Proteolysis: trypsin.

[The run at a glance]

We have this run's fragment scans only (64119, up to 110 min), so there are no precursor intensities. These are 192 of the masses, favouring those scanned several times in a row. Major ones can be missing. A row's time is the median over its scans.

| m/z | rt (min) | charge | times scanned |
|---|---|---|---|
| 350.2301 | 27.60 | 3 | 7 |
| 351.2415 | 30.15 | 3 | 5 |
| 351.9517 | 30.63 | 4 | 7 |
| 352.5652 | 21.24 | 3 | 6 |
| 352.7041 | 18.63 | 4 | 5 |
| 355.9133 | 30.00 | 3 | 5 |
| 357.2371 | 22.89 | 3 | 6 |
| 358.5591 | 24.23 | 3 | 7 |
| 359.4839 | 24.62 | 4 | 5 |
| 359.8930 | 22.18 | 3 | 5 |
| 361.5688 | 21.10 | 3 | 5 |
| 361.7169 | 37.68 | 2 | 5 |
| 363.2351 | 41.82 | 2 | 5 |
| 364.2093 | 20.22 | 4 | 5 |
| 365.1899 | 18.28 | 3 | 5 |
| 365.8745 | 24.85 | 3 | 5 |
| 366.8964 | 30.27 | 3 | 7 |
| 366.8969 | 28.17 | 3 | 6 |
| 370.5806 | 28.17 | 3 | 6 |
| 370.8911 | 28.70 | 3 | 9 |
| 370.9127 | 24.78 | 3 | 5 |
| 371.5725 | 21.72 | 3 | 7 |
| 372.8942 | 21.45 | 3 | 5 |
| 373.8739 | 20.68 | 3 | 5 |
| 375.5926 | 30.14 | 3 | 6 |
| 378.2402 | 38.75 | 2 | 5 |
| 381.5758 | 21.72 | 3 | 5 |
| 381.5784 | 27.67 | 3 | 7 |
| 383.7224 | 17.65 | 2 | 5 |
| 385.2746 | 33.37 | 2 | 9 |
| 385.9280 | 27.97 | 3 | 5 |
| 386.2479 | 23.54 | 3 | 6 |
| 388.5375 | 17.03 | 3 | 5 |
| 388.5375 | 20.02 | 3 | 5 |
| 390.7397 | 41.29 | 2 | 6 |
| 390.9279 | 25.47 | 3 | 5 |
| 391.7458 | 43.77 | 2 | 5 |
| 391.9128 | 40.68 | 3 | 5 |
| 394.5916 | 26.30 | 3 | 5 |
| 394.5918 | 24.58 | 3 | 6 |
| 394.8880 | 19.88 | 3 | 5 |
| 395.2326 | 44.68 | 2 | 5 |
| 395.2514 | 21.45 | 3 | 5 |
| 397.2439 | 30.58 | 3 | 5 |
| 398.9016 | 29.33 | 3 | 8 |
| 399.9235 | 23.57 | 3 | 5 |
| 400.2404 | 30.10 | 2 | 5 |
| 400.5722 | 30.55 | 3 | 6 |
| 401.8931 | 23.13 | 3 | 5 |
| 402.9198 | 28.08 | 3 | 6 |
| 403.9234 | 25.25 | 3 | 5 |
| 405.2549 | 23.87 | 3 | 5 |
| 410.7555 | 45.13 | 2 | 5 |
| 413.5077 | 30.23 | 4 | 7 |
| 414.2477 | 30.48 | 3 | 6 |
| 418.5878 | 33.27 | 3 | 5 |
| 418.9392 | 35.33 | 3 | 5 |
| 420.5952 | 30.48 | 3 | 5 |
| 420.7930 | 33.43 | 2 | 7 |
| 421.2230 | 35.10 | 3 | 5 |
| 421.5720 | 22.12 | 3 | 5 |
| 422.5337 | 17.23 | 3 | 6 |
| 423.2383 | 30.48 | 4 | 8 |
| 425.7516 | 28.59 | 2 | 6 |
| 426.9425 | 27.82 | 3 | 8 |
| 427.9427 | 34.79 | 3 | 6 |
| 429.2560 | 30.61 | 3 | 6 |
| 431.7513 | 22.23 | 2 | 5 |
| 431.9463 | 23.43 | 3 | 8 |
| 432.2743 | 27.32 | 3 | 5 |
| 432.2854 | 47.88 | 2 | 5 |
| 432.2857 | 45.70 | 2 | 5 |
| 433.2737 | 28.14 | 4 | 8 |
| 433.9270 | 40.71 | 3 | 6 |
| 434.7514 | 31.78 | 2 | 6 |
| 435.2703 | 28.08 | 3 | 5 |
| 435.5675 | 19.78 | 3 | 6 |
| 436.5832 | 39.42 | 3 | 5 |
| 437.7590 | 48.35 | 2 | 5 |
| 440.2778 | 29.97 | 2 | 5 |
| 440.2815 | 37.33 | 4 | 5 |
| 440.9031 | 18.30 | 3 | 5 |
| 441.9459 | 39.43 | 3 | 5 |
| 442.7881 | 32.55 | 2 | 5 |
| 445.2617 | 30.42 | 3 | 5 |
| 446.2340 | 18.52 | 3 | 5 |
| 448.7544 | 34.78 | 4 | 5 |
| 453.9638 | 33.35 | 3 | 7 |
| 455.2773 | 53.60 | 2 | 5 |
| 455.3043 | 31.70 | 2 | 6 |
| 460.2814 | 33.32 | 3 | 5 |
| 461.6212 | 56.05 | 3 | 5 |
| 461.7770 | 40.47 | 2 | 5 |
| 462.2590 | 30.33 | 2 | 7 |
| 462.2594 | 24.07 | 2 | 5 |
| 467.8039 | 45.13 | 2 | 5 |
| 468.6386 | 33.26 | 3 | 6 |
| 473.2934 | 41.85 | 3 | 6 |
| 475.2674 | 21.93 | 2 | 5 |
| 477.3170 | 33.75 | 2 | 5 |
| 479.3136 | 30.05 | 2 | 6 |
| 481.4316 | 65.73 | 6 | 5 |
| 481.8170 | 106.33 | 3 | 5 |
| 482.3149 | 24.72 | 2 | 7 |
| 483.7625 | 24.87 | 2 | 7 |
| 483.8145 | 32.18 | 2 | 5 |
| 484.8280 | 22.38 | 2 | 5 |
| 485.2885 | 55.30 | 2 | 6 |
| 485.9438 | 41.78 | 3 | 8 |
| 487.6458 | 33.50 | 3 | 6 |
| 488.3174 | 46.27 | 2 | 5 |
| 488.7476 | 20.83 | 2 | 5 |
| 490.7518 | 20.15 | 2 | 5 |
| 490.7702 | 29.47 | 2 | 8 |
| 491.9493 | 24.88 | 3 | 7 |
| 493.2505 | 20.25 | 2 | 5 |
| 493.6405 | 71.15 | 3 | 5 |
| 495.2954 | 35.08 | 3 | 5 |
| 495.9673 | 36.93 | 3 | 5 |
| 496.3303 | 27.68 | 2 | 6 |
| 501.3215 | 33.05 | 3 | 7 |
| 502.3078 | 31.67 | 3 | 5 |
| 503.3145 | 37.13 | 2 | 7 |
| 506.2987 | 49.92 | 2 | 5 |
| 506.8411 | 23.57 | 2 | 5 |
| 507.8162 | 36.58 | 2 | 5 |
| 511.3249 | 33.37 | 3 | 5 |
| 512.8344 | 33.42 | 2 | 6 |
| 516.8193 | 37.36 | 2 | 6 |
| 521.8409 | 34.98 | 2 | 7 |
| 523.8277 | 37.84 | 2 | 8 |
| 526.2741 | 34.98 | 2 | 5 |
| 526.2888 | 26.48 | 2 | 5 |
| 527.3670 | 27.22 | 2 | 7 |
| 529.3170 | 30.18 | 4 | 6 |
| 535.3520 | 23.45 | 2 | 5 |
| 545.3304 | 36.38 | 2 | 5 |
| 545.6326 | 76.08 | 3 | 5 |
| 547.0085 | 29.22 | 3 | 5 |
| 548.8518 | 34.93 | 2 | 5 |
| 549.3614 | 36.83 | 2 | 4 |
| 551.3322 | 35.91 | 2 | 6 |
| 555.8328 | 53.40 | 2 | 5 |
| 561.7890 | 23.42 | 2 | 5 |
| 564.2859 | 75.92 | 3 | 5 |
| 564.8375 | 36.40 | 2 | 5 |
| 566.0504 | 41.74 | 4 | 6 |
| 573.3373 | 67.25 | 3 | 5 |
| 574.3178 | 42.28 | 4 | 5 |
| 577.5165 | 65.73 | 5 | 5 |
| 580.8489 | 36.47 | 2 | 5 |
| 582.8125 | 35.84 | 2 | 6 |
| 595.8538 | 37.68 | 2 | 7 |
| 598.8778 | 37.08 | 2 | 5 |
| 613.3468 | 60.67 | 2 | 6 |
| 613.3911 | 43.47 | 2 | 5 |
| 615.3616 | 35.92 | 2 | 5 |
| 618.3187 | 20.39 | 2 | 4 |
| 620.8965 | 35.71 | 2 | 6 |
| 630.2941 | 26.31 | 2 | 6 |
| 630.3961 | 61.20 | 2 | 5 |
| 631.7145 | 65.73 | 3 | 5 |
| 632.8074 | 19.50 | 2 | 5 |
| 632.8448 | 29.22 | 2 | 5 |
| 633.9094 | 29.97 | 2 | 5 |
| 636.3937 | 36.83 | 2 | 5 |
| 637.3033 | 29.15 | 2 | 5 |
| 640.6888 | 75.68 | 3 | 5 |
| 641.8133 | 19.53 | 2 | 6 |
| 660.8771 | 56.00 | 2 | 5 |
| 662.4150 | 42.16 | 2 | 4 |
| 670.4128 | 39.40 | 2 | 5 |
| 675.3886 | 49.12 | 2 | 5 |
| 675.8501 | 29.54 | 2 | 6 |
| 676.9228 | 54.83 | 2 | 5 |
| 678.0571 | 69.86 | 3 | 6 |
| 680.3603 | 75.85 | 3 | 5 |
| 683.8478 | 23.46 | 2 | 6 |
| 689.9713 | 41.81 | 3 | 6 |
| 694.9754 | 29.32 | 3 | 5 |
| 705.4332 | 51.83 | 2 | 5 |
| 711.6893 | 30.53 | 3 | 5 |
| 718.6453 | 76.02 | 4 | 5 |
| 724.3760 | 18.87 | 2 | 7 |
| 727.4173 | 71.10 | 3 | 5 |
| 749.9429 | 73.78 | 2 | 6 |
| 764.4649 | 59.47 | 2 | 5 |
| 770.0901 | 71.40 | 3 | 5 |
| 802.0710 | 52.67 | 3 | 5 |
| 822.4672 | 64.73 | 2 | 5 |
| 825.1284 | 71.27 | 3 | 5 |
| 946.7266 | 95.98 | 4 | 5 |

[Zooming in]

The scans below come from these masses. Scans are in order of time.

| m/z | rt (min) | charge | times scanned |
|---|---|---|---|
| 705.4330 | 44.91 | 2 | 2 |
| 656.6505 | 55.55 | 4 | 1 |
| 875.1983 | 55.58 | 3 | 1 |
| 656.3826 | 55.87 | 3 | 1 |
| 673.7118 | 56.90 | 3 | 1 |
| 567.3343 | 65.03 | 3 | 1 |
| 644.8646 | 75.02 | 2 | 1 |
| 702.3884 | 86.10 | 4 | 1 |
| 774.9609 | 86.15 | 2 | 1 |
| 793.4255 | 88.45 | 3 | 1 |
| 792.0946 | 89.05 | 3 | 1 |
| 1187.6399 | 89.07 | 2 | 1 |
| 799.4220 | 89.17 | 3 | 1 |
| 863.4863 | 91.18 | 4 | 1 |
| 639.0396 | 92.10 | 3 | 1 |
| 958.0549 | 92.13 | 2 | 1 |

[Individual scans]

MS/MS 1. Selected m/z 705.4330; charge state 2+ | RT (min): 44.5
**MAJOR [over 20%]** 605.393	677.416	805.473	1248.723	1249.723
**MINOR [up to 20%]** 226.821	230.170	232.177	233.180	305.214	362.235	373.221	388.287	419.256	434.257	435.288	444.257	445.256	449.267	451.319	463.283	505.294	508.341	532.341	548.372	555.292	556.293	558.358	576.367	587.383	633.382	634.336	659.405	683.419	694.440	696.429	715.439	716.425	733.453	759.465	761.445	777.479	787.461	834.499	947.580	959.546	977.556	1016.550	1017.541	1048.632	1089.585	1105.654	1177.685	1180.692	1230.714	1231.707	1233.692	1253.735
Assigned peaks: 605.393 -> y3, 805.473 -> b5, 677.416 -> b4, 576.367 -> b3, 787.461 -> b5-H2O, 463.283 -> b2, 834.499 -> y5, 451.319 -> y1, 777.479 -> a5, 716.425 -> y4-NH3, 362.235 -> b1, 733.453 -> y4, 696.429 -> parent-H2O++, 305.214 -> intact tag, 508.341 -> y2, 548.372 -> a3, 659.405 -> b4-H2O, 715.439 -> y4-H2O, 947.580 -> y6, 1048.632 -> y7, 435.288 -> a2, 959.546 -> b7, 558.358 -> b3-H2O, 587.383 -> y3-H2O
Best hit: (+304.21)-GTLTQPGK(+304.21) (confident)

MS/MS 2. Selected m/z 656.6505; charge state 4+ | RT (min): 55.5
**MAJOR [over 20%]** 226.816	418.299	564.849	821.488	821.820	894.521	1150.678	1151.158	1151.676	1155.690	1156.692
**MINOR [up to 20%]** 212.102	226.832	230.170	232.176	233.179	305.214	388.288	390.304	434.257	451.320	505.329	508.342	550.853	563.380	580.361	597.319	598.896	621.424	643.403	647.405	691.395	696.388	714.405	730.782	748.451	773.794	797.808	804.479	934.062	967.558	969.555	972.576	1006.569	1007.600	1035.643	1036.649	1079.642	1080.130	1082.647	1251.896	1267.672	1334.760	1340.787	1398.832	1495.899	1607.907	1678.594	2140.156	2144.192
Assigned peaks: 564.849 -> b4++, 748.451 -> y8++, 598.896 -> y5++, 451.320 -> y1, 714.405 -> b7++, 305.214 -> intact tag, 434.257 -> b1, 696.388 -> b3, 1495.899 -> y8, 597.319 -> b2, 643.403 -> y9+++, 647.405 -> y6-H2O++, 730.782 -> y11+++, 563.380 -> y4++, 1398.832 -> y7
Best hit: (+304.21)-EYVK(+304.21)PSDAELK(+304.21)K(+304.21) (confident)

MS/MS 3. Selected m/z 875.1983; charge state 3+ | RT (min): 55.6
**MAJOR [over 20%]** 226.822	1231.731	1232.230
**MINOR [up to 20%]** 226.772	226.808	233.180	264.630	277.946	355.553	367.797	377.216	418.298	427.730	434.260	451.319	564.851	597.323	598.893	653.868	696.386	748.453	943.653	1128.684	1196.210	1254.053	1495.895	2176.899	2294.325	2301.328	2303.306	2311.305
Same neutral mass as scan 2, in a different charge state and at about the same time. Shared peaks include that scan's b1, b2, b3, b4++, y1, y5++, y8 and y8++.
Assigned peaks: 696.386 -> b3, 598.893 -> y5++, 1128.684 -> b4, 748.453 -> y8++, 1495.895 -> y8, 451.319 -> y1, 597.323 -> b2, 564.851 -> b4++, 434.260 -> b1
Best hit: (+304.21)-EYVK(+304.21)PSDAELK(+304.21)K(+304.21) (confident)

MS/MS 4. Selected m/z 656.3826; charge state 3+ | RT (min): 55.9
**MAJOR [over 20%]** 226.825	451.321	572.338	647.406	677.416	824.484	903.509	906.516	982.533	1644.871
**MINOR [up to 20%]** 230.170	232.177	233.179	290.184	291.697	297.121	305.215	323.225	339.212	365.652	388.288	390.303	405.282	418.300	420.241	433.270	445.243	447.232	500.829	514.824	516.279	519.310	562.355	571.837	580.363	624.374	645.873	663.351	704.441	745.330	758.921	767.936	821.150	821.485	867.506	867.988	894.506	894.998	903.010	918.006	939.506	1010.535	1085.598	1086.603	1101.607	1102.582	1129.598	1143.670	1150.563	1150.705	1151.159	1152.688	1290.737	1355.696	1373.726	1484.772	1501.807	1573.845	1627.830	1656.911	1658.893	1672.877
Assigned peaks: 572.338 -> b4++, 677.416 -> y3, 824.484 -> y4, 451.321 -> y1, 305.215 -> intact tag, 1143.670 -> b4, 433.270 -> b1, 645.873 -> b5++, 939.506 -> y5, 580.363 -> y2, 767.936 -> y7++, 1290.737 -> b5, 514.824 -> b3++, 1102.582 -> y6, 758.921 -> b7++, 339.212 -> y3++, 562.355 -> y2-H2O, 405.282 -> a1
Best hit: (+304.21)-QK(+304.21)YDFPEK(+304.21) (confident)

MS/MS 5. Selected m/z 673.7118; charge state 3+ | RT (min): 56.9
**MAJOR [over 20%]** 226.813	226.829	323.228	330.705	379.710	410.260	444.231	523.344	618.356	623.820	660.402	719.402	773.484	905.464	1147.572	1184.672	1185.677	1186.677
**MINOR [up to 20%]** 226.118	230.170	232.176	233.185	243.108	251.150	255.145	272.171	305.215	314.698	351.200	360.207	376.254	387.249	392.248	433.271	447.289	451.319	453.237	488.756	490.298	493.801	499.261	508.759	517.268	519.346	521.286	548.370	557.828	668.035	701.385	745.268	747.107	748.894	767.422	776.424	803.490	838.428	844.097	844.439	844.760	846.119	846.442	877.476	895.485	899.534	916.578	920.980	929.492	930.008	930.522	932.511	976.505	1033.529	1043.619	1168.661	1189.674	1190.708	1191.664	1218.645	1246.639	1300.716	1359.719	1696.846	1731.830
Assigned peaks: -
Best hit: none found

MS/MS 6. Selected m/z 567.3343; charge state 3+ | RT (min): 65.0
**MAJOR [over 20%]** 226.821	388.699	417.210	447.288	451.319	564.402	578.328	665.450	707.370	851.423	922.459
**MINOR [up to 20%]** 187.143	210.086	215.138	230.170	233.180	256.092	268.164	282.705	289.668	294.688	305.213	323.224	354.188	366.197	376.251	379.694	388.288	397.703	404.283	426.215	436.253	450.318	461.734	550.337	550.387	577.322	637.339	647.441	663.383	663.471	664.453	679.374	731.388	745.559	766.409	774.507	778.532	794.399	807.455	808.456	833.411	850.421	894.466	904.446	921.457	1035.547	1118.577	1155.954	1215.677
Assigned peaks: 451.319 -> y1, 665.450 -> y3, 922.459 -> b7, 564.402 -> y2, 578.328 -> b3, 851.423 -> b6, 447.288 -> b2, 707.370 -> b4, 894.466 -> a7, 187.143 -> int. IT-CO, 376.251 -> b1, 794.399 -> b5, 778.532 -> y4, 215.138 -> int. IT, 833.411 -> b6-H2O, 305.213 -> intact tag, 904.446 -> b7-H2O, 1118.577 -> b9-H2O, 1035.547 -> b8, 679.374 -> a4, 647.441 -> y3-H2O, 282.705 -> y2++, 550.337 -> a3, 766.409 -> a5
Best hit: (+304.21)-AAMESGAITLK(+304.21) (confident)

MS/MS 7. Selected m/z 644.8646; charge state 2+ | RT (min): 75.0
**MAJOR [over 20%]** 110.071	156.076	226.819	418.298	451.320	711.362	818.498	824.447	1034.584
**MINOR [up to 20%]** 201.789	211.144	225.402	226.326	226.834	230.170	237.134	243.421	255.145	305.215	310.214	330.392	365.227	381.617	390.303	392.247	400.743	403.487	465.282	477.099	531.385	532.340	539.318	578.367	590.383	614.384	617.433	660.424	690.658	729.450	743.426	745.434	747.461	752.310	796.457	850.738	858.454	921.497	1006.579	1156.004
Assigned peaks: 711.362 -> b4, 824.447 -> b5, 156.076 -> y1, 1034.584 -> b7, 110.071 -> immonium H, 255.145 -> y2, 392.247 -> b1, 305.215 -> intact tag, 921.497 -> b6, 465.282 -> y4, 211.144 -> int. IP, 796.457 -> a5, 237.134 -> y2-H2O, 539.318 -> b2, 578.367 -> y5, 310.214 -> int. PLV
Best hit: (+304.21)-SFGDIPLVH (confident)

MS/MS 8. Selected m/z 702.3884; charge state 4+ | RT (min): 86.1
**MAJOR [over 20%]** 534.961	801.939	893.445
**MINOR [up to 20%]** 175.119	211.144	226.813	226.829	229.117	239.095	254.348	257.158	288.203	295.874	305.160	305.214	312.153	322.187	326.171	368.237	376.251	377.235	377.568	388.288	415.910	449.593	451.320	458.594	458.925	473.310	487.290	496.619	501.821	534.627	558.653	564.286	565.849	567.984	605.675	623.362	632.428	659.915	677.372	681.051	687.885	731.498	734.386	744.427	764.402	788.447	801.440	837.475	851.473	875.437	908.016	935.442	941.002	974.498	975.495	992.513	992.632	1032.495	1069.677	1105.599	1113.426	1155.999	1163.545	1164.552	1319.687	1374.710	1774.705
Assigned peaks: 534.961 -> b9+++, 801.939 -> b9++, 893.445 -> y7, 992.513 -> y8, 458.925 -> b7+++, 764.402 -> y6, 567.984 -> b10+++, 415.910 -> b6+++, 851.473 -> b10++, 564.286 -> y4, 496.619 -> b8+++, 623.362 -> b6++, 1105.599 -> y9, 687.885 -> b7++, 473.310 -> b3++, 605.675 -> b11+++, 677.372 -> y5, 908.016 -> b11++, 875.437 -> y7-H2O, 565.849 -> b5++, 501.821 -> b4++, 377.568 -> b5+++, 376.251 -> b1, 744.427 -> b8++, 175.119 -> y1, 257.158 -> b2++, 229.117 -> int. LD, 975.495 -> y8-NH3, 322.187 -> y2, 1319.687 -> y11, 974.498 -> y8-H2O, 305.214 -> intact tag, 305.160 -> y2-NH3
Best hit: (+304.21)-AHK(+304.21)GQDELDVLVESINQFR (confident)
Apparently also in the isolation window: (+304.21)-TILVPIDISDSELTQR [z=3] - 632.428 -> b3, 731.498 -> b4, 935.442 -> y8, 1163.545 -> y10

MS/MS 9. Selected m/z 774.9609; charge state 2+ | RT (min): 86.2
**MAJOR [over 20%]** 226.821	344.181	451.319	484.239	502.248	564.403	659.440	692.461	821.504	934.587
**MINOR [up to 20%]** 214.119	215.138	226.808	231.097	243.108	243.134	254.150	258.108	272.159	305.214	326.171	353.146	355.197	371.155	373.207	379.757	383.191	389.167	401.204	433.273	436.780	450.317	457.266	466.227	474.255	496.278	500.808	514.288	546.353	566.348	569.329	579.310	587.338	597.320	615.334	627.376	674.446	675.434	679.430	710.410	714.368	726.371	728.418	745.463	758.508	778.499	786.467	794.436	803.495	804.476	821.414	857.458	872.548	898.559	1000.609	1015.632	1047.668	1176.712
Assigned peaks: 451.319 -> y1, 821.504 -> y4, 564.403 -> y2, 934.587 -> y5, 692.461 -> y3, 484.239 -> b5-H2O, 344.181 -> int. ITE, 502.248 -> b5, 597.320 -> b6-H2O, 355.197 -> b4-H2O, 615.334 -> b6, 1047.668 -> y6, 231.097 -> int. TE, 803.495 -> y4-H2O, 675.434 -> y3-NH3, 272.159 -> b3, 305.214 -> intact tag, 587.338 -> a6, 474.255 -> a5, 401.204 -> int. GITE, 326.171 -> int. ITE-H2O, 373.207 -> b4, 243.134 -> int. EL, 254.150 -> b3-H2O, 215.138 -> int. IT, 674.446 -> y3-H2O, 457.266 -> int. ITEL, 804.476 -> y4-NH3, 1176.712 -> y7, 710.410 -> b7-H2O, 728.418 -> b7, 857.458 -> b8, 258.108 -> int. EQ
Best hit: TGITELLEQIK(+304.21) (confident)

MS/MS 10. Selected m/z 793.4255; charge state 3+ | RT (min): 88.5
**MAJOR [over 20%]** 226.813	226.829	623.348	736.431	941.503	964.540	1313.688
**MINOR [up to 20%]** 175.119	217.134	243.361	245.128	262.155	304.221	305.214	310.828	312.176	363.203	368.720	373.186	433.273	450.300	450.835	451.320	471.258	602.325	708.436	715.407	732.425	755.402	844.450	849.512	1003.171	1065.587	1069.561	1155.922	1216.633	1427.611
Assigned peaks: 941.503 -> y8, 736.431 -> b3, 623.348 -> b2, 1313.688 -> y11, 964.540 -> b5, 433.273 -> b1, 1065.587 -> b6, 1069.561 -> y9, 849.512 -> b4, 373.186 -> int. PFQ, 245.128 -> int. PF, 715.407 -> y6, 708.436 -> a3, 217.134 -> int. PF-CO, 1216.633 -> y10, 602.325 -> y5, 175.119 -> y1, 844.450 -> y7, 305.214 -> intact tag, 471.258 -> y8++
Best hit: (+304.21)-QW(+3.99)IIDTPFQPELENAIR (fairly confident)

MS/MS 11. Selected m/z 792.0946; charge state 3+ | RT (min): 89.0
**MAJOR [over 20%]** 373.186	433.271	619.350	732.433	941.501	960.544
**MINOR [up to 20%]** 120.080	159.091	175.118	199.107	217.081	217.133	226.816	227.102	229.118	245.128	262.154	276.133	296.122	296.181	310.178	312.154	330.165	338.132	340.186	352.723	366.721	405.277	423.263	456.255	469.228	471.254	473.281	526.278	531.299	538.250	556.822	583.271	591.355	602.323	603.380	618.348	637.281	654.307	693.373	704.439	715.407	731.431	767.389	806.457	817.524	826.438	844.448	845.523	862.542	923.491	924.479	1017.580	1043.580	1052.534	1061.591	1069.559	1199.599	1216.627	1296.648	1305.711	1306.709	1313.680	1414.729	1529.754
Relative to scan 10, this peptide measures about 3.99 Da lighter. Shared peaks include scan 10's y5, y6, y7, y8, y8++, y9, y10 and y11. Shifted by that mass: scan 10's b2 to 619.350, b3 to 732.433, b4 to 845.523, b5 to 960.544, b6 to 1061.591.
Assigned peaks: 941.501 -> y8, 619.350 -> b2, 732.433 -> b3, 433.271 -> b1, 960.544 -> b5, 373.186 -> int. PFQ, 1313.680 -> y11, 715.407 -> y6, 845.523 -> b4, 217.133 -> int. PF-CO, 1061.591 -> b6, 245.128 -> int. PF, 473.281 -> y4, 1069.559 -> y9, 844.448 -> y7, 704.439 -> a3, 1052.534 -> y9-NH3, 602.323 -> y5, 1216.627 -> y10, 591.355 -> a2, 526.278 -> y9-H2O++, 175.118 -> y1, 471.254 -> y8++, 1043.580 -> b6-H2O, 227.102 -> int. PE, 924.479 -> y8-NH3, 199.107 -> int. TP, 159.091 -> immonium W, 654.307 -> int. PELENA, 229.118 -> int. ID, 405.277 -> a1, 1529.754 -> y13, 120.080 -> immonium F, 312.154 -> int. IDT-H2O, 276.133 -> int. FQ, 1414.729 -> y12, 217.081 -> int. DT, 469.228 -> int. PELE, 340.186 -> int. PEL, 456.255 -> y4-NH3, 330.165 -> int. IDT, 826.438 -> y7-H2O, 1296.648 -> y11-NH3, 923.491 -> y8-H2O, 817.524 -> a4, 1306.709 -> b8 13C, 583.271 -> int. PELEN, 1305.711 -> b8, 1199.599 -> y10-NH3
Best hit: (+304.21)-QWIIDTPFQPELENAIR (confident)

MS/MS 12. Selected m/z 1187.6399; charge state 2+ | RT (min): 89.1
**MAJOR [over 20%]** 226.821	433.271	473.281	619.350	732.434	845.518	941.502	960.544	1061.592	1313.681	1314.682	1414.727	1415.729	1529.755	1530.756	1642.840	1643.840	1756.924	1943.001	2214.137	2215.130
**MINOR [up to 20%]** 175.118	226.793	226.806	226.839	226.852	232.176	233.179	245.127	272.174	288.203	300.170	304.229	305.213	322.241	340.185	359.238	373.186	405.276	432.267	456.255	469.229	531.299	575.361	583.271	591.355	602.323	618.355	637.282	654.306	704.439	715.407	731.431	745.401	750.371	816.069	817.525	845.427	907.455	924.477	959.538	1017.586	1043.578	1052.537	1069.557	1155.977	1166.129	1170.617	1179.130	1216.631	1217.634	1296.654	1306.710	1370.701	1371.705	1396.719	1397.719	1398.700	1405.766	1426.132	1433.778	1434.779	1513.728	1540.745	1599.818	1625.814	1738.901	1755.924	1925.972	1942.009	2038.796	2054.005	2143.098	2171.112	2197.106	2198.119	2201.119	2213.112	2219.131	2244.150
Same neutral mass as scan 11, at another charge and at about the same time. Shared peaks include that scan's y5, y6, y8, y9, y10, y11, y12 and y13.
Assigned peaks: 433.271 -> b1, 1415.729 -> y12 13C, 619.350 -> b2, 732.434 -> b3, 1414.727 -> y12, 960.544 -> b5, 1314.682 -> y11 13C, 1313.681 -> y11, 1643.840 -> y14 13C, 1530.756 -> y13 13C, 941.502 -> y8, 845.518 -> b4, 1642.840 -> y14, 1061.592 -> b6, 1529.755 -> y13, 473.281 -> y4, 715.407 -> y6, 405.276 -> a1, 591.355 -> a2, 704.439 -> a3, 1179.130 -> parent-NH3++, 305.213 -> intact tag, 175.118 -> y1, 1755.924 -> y15, 1434.779 -> b9 13C, 1069.557 -> y9, 1942.009 -> y16, 1433.778 -> b9, 373.186 -> int. PFQ, 1217.634 -> y10 13C, 456.255 -> y4-NH3, 602.323 -> y5, 654.306 -> int. PELENA, 1216.631 -> y10, 924.477 -> y8-NH3, 1296.654 -> y11-NH3, 1052.537 -> y9-NH3, 359.238 -> y3, 1396.719 -> y12-H2O, 1043.578 -> b6-H2O, 469.229 -> int. PELE, 817.525 -> a4, 288.203 -> y2, 1625.814 -> y14-NH3, 272.174 -> int. WI-CO, 245.127 -> int. PF, 583.271 -> int. PELEN, 300.170 -> int. WI, 1405.766 -> a9, 340.185 -> int. PEL, 1738.901 -> y15-NH3
Best hit: (+304.21)-QWIIDTPFQPELENAIR (confident)

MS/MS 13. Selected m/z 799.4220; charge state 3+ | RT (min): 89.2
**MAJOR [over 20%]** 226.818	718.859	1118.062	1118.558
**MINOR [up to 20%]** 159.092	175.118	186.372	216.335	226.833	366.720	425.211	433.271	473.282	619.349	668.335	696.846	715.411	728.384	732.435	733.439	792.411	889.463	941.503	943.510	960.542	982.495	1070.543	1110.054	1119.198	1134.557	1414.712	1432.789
Against scan 12, the neutral mass is about 21.98 Da heavier. Recurring here: scan 12's b1, b2, b3, b5, y1, y4 and y6.
Assigned peaks: 718.859 -> y12++, 943.510 -> b5-NH3, 960.542 -> b5, 175.118 -> y1, 619.349 -> b2, 982.495 -> y16++, 732.435 -> b3, 433.271 -> b1, 715.411 -> y6, 889.463 -> y15++, 159.092 -> immonium W, 473.282 -> y4, 668.335 -> y11++
Best hit: (+304.21)-QWIIDTPFQPELENAIR and a sodium ion in place of a proton (+21.982 Da), position not fixed by the fragments (fairly confident)

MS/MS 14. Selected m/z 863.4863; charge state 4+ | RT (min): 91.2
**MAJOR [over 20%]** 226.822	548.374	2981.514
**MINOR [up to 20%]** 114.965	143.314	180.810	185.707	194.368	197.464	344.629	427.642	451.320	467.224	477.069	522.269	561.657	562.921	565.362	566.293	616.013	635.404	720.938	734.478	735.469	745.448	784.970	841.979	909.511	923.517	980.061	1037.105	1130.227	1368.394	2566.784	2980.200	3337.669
Assigned peaks: 841.979 -> b9++, 565.362 -> y2, 451.320 -> y1, 923.517 -> b10++, 735.469 -> y4, 980.061 -> b11++, 784.970 -> b8++
Best hit: (+304.21)-ELAK(+304.21)EFLENYLLTDEGLEAVNK(+304.21) (fairly confident)

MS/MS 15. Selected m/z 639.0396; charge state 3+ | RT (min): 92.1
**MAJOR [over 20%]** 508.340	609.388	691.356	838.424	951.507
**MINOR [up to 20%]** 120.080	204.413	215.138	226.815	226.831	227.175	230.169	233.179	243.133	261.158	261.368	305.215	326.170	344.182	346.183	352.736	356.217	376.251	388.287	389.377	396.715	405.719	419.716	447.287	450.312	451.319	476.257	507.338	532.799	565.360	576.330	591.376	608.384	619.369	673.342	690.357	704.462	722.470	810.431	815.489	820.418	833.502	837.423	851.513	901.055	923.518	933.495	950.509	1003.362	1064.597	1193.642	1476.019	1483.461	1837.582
Assigned peaks: 838.424 -> b5, 691.356 -> b4, 951.507 -> b6, 508.340 -> y2, 609.388 -> y3, 120.080 -> immonium F, 451.319 -> y1, 722.470 -> y4, 243.133 -> int. LE, 851.513 -> y5, 576.330 -> b3, 215.138 -> int. LT, 810.431 -> a5, 1064.597 -> b7, 1193.642 -> b8, 376.251 -> b1, 923.518 -> a6, 447.287 -> b2, 833.502 -> y5-H2O, 704.462 -> y4-H2O, 933.495 -> b6-H2O, 305.215 -> intact tag, 820.418 -> b5-H2O, 326.170 -> int. ELT-H2O, 227.175 -> int. LL, 591.376 -> y3-H2O, 356.217 -> int. LLE, 352.736 -> y4-H2O++, 673.342 -> b4-H2O, 261.158 -> int. FL, 344.182 -> int. ELT
Best hit: (+304.21)-AAEDFLLELTGK(+304.21) (confident)

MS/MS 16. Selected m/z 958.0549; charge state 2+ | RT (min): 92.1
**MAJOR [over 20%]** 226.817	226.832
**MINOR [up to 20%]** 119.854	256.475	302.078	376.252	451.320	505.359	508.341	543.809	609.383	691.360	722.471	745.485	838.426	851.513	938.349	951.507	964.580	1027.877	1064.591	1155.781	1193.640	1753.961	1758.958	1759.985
Same neutral mass as scan 15, at another charge and at about the same time. Shared peaks include that scan's b6, b7, b8, y1, y2, y3, y4 and y5.
Assigned peaks: 838.426 -> b5, 691.360 -> b4, 722.471 -> y4, 1193.640 -> b8, 609.383 -> y3, 951.507 -> b6, 376.252 -> b1, 508.341 -> y2, 851.513 -> y5, 1064.591 -> b7, 451.320 -> y1
Best hit: (+304.21)-AAEDFLLELTGK(+304.21) (confident)

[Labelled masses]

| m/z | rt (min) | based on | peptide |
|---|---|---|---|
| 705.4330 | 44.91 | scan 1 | (+304.21)-GTLTQPGK(+304.21) |
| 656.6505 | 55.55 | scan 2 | (+304.21)-EYVK(+304.21)PSDAELK(+304.21)K(+304.21) |
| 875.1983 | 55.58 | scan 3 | (+304.21)-EYVK(+304.21)PSDAELK(+304.21)K(+304.21) |
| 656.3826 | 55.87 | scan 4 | (+304.21)-QK(+304.21)YDFPEK(+304.21) |
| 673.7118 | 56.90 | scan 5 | unknown |
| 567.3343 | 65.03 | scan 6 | (+304.21)-AAMESGAITLK(+304.21) |
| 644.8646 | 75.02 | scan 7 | (+304.21)-SFGDIPLVH |
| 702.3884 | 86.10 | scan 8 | (+304.21)-AHK(+304.21)GQDELDVLVESINQFR |
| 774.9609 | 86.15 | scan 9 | TGITELLEQIK(+304.21) |
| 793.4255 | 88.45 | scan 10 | (+304.21)-QW(+3.99)IIDTPFQPELENAIR |
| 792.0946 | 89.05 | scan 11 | (+304.21)-QWIIDTPFQPELENAIR |
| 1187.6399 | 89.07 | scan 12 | (+304.21)-QWIIDTPFQPELENAIR |
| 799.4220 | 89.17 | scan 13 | (+304.21)-QWIIDTPFQPELENAIR + a sodium ion in place of a proton (+21.982 Da) (site open) |
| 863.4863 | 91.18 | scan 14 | (+304.21)-ELAK(+304.21)EFLENYLLTDEGLEAVNK(+304.21) |
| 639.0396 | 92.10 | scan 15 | (+304.21)-AAEDFLLELTGK(+304.21) |
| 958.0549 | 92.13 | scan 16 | (+304.21)-AAEDFLLELTGK(+304.21) |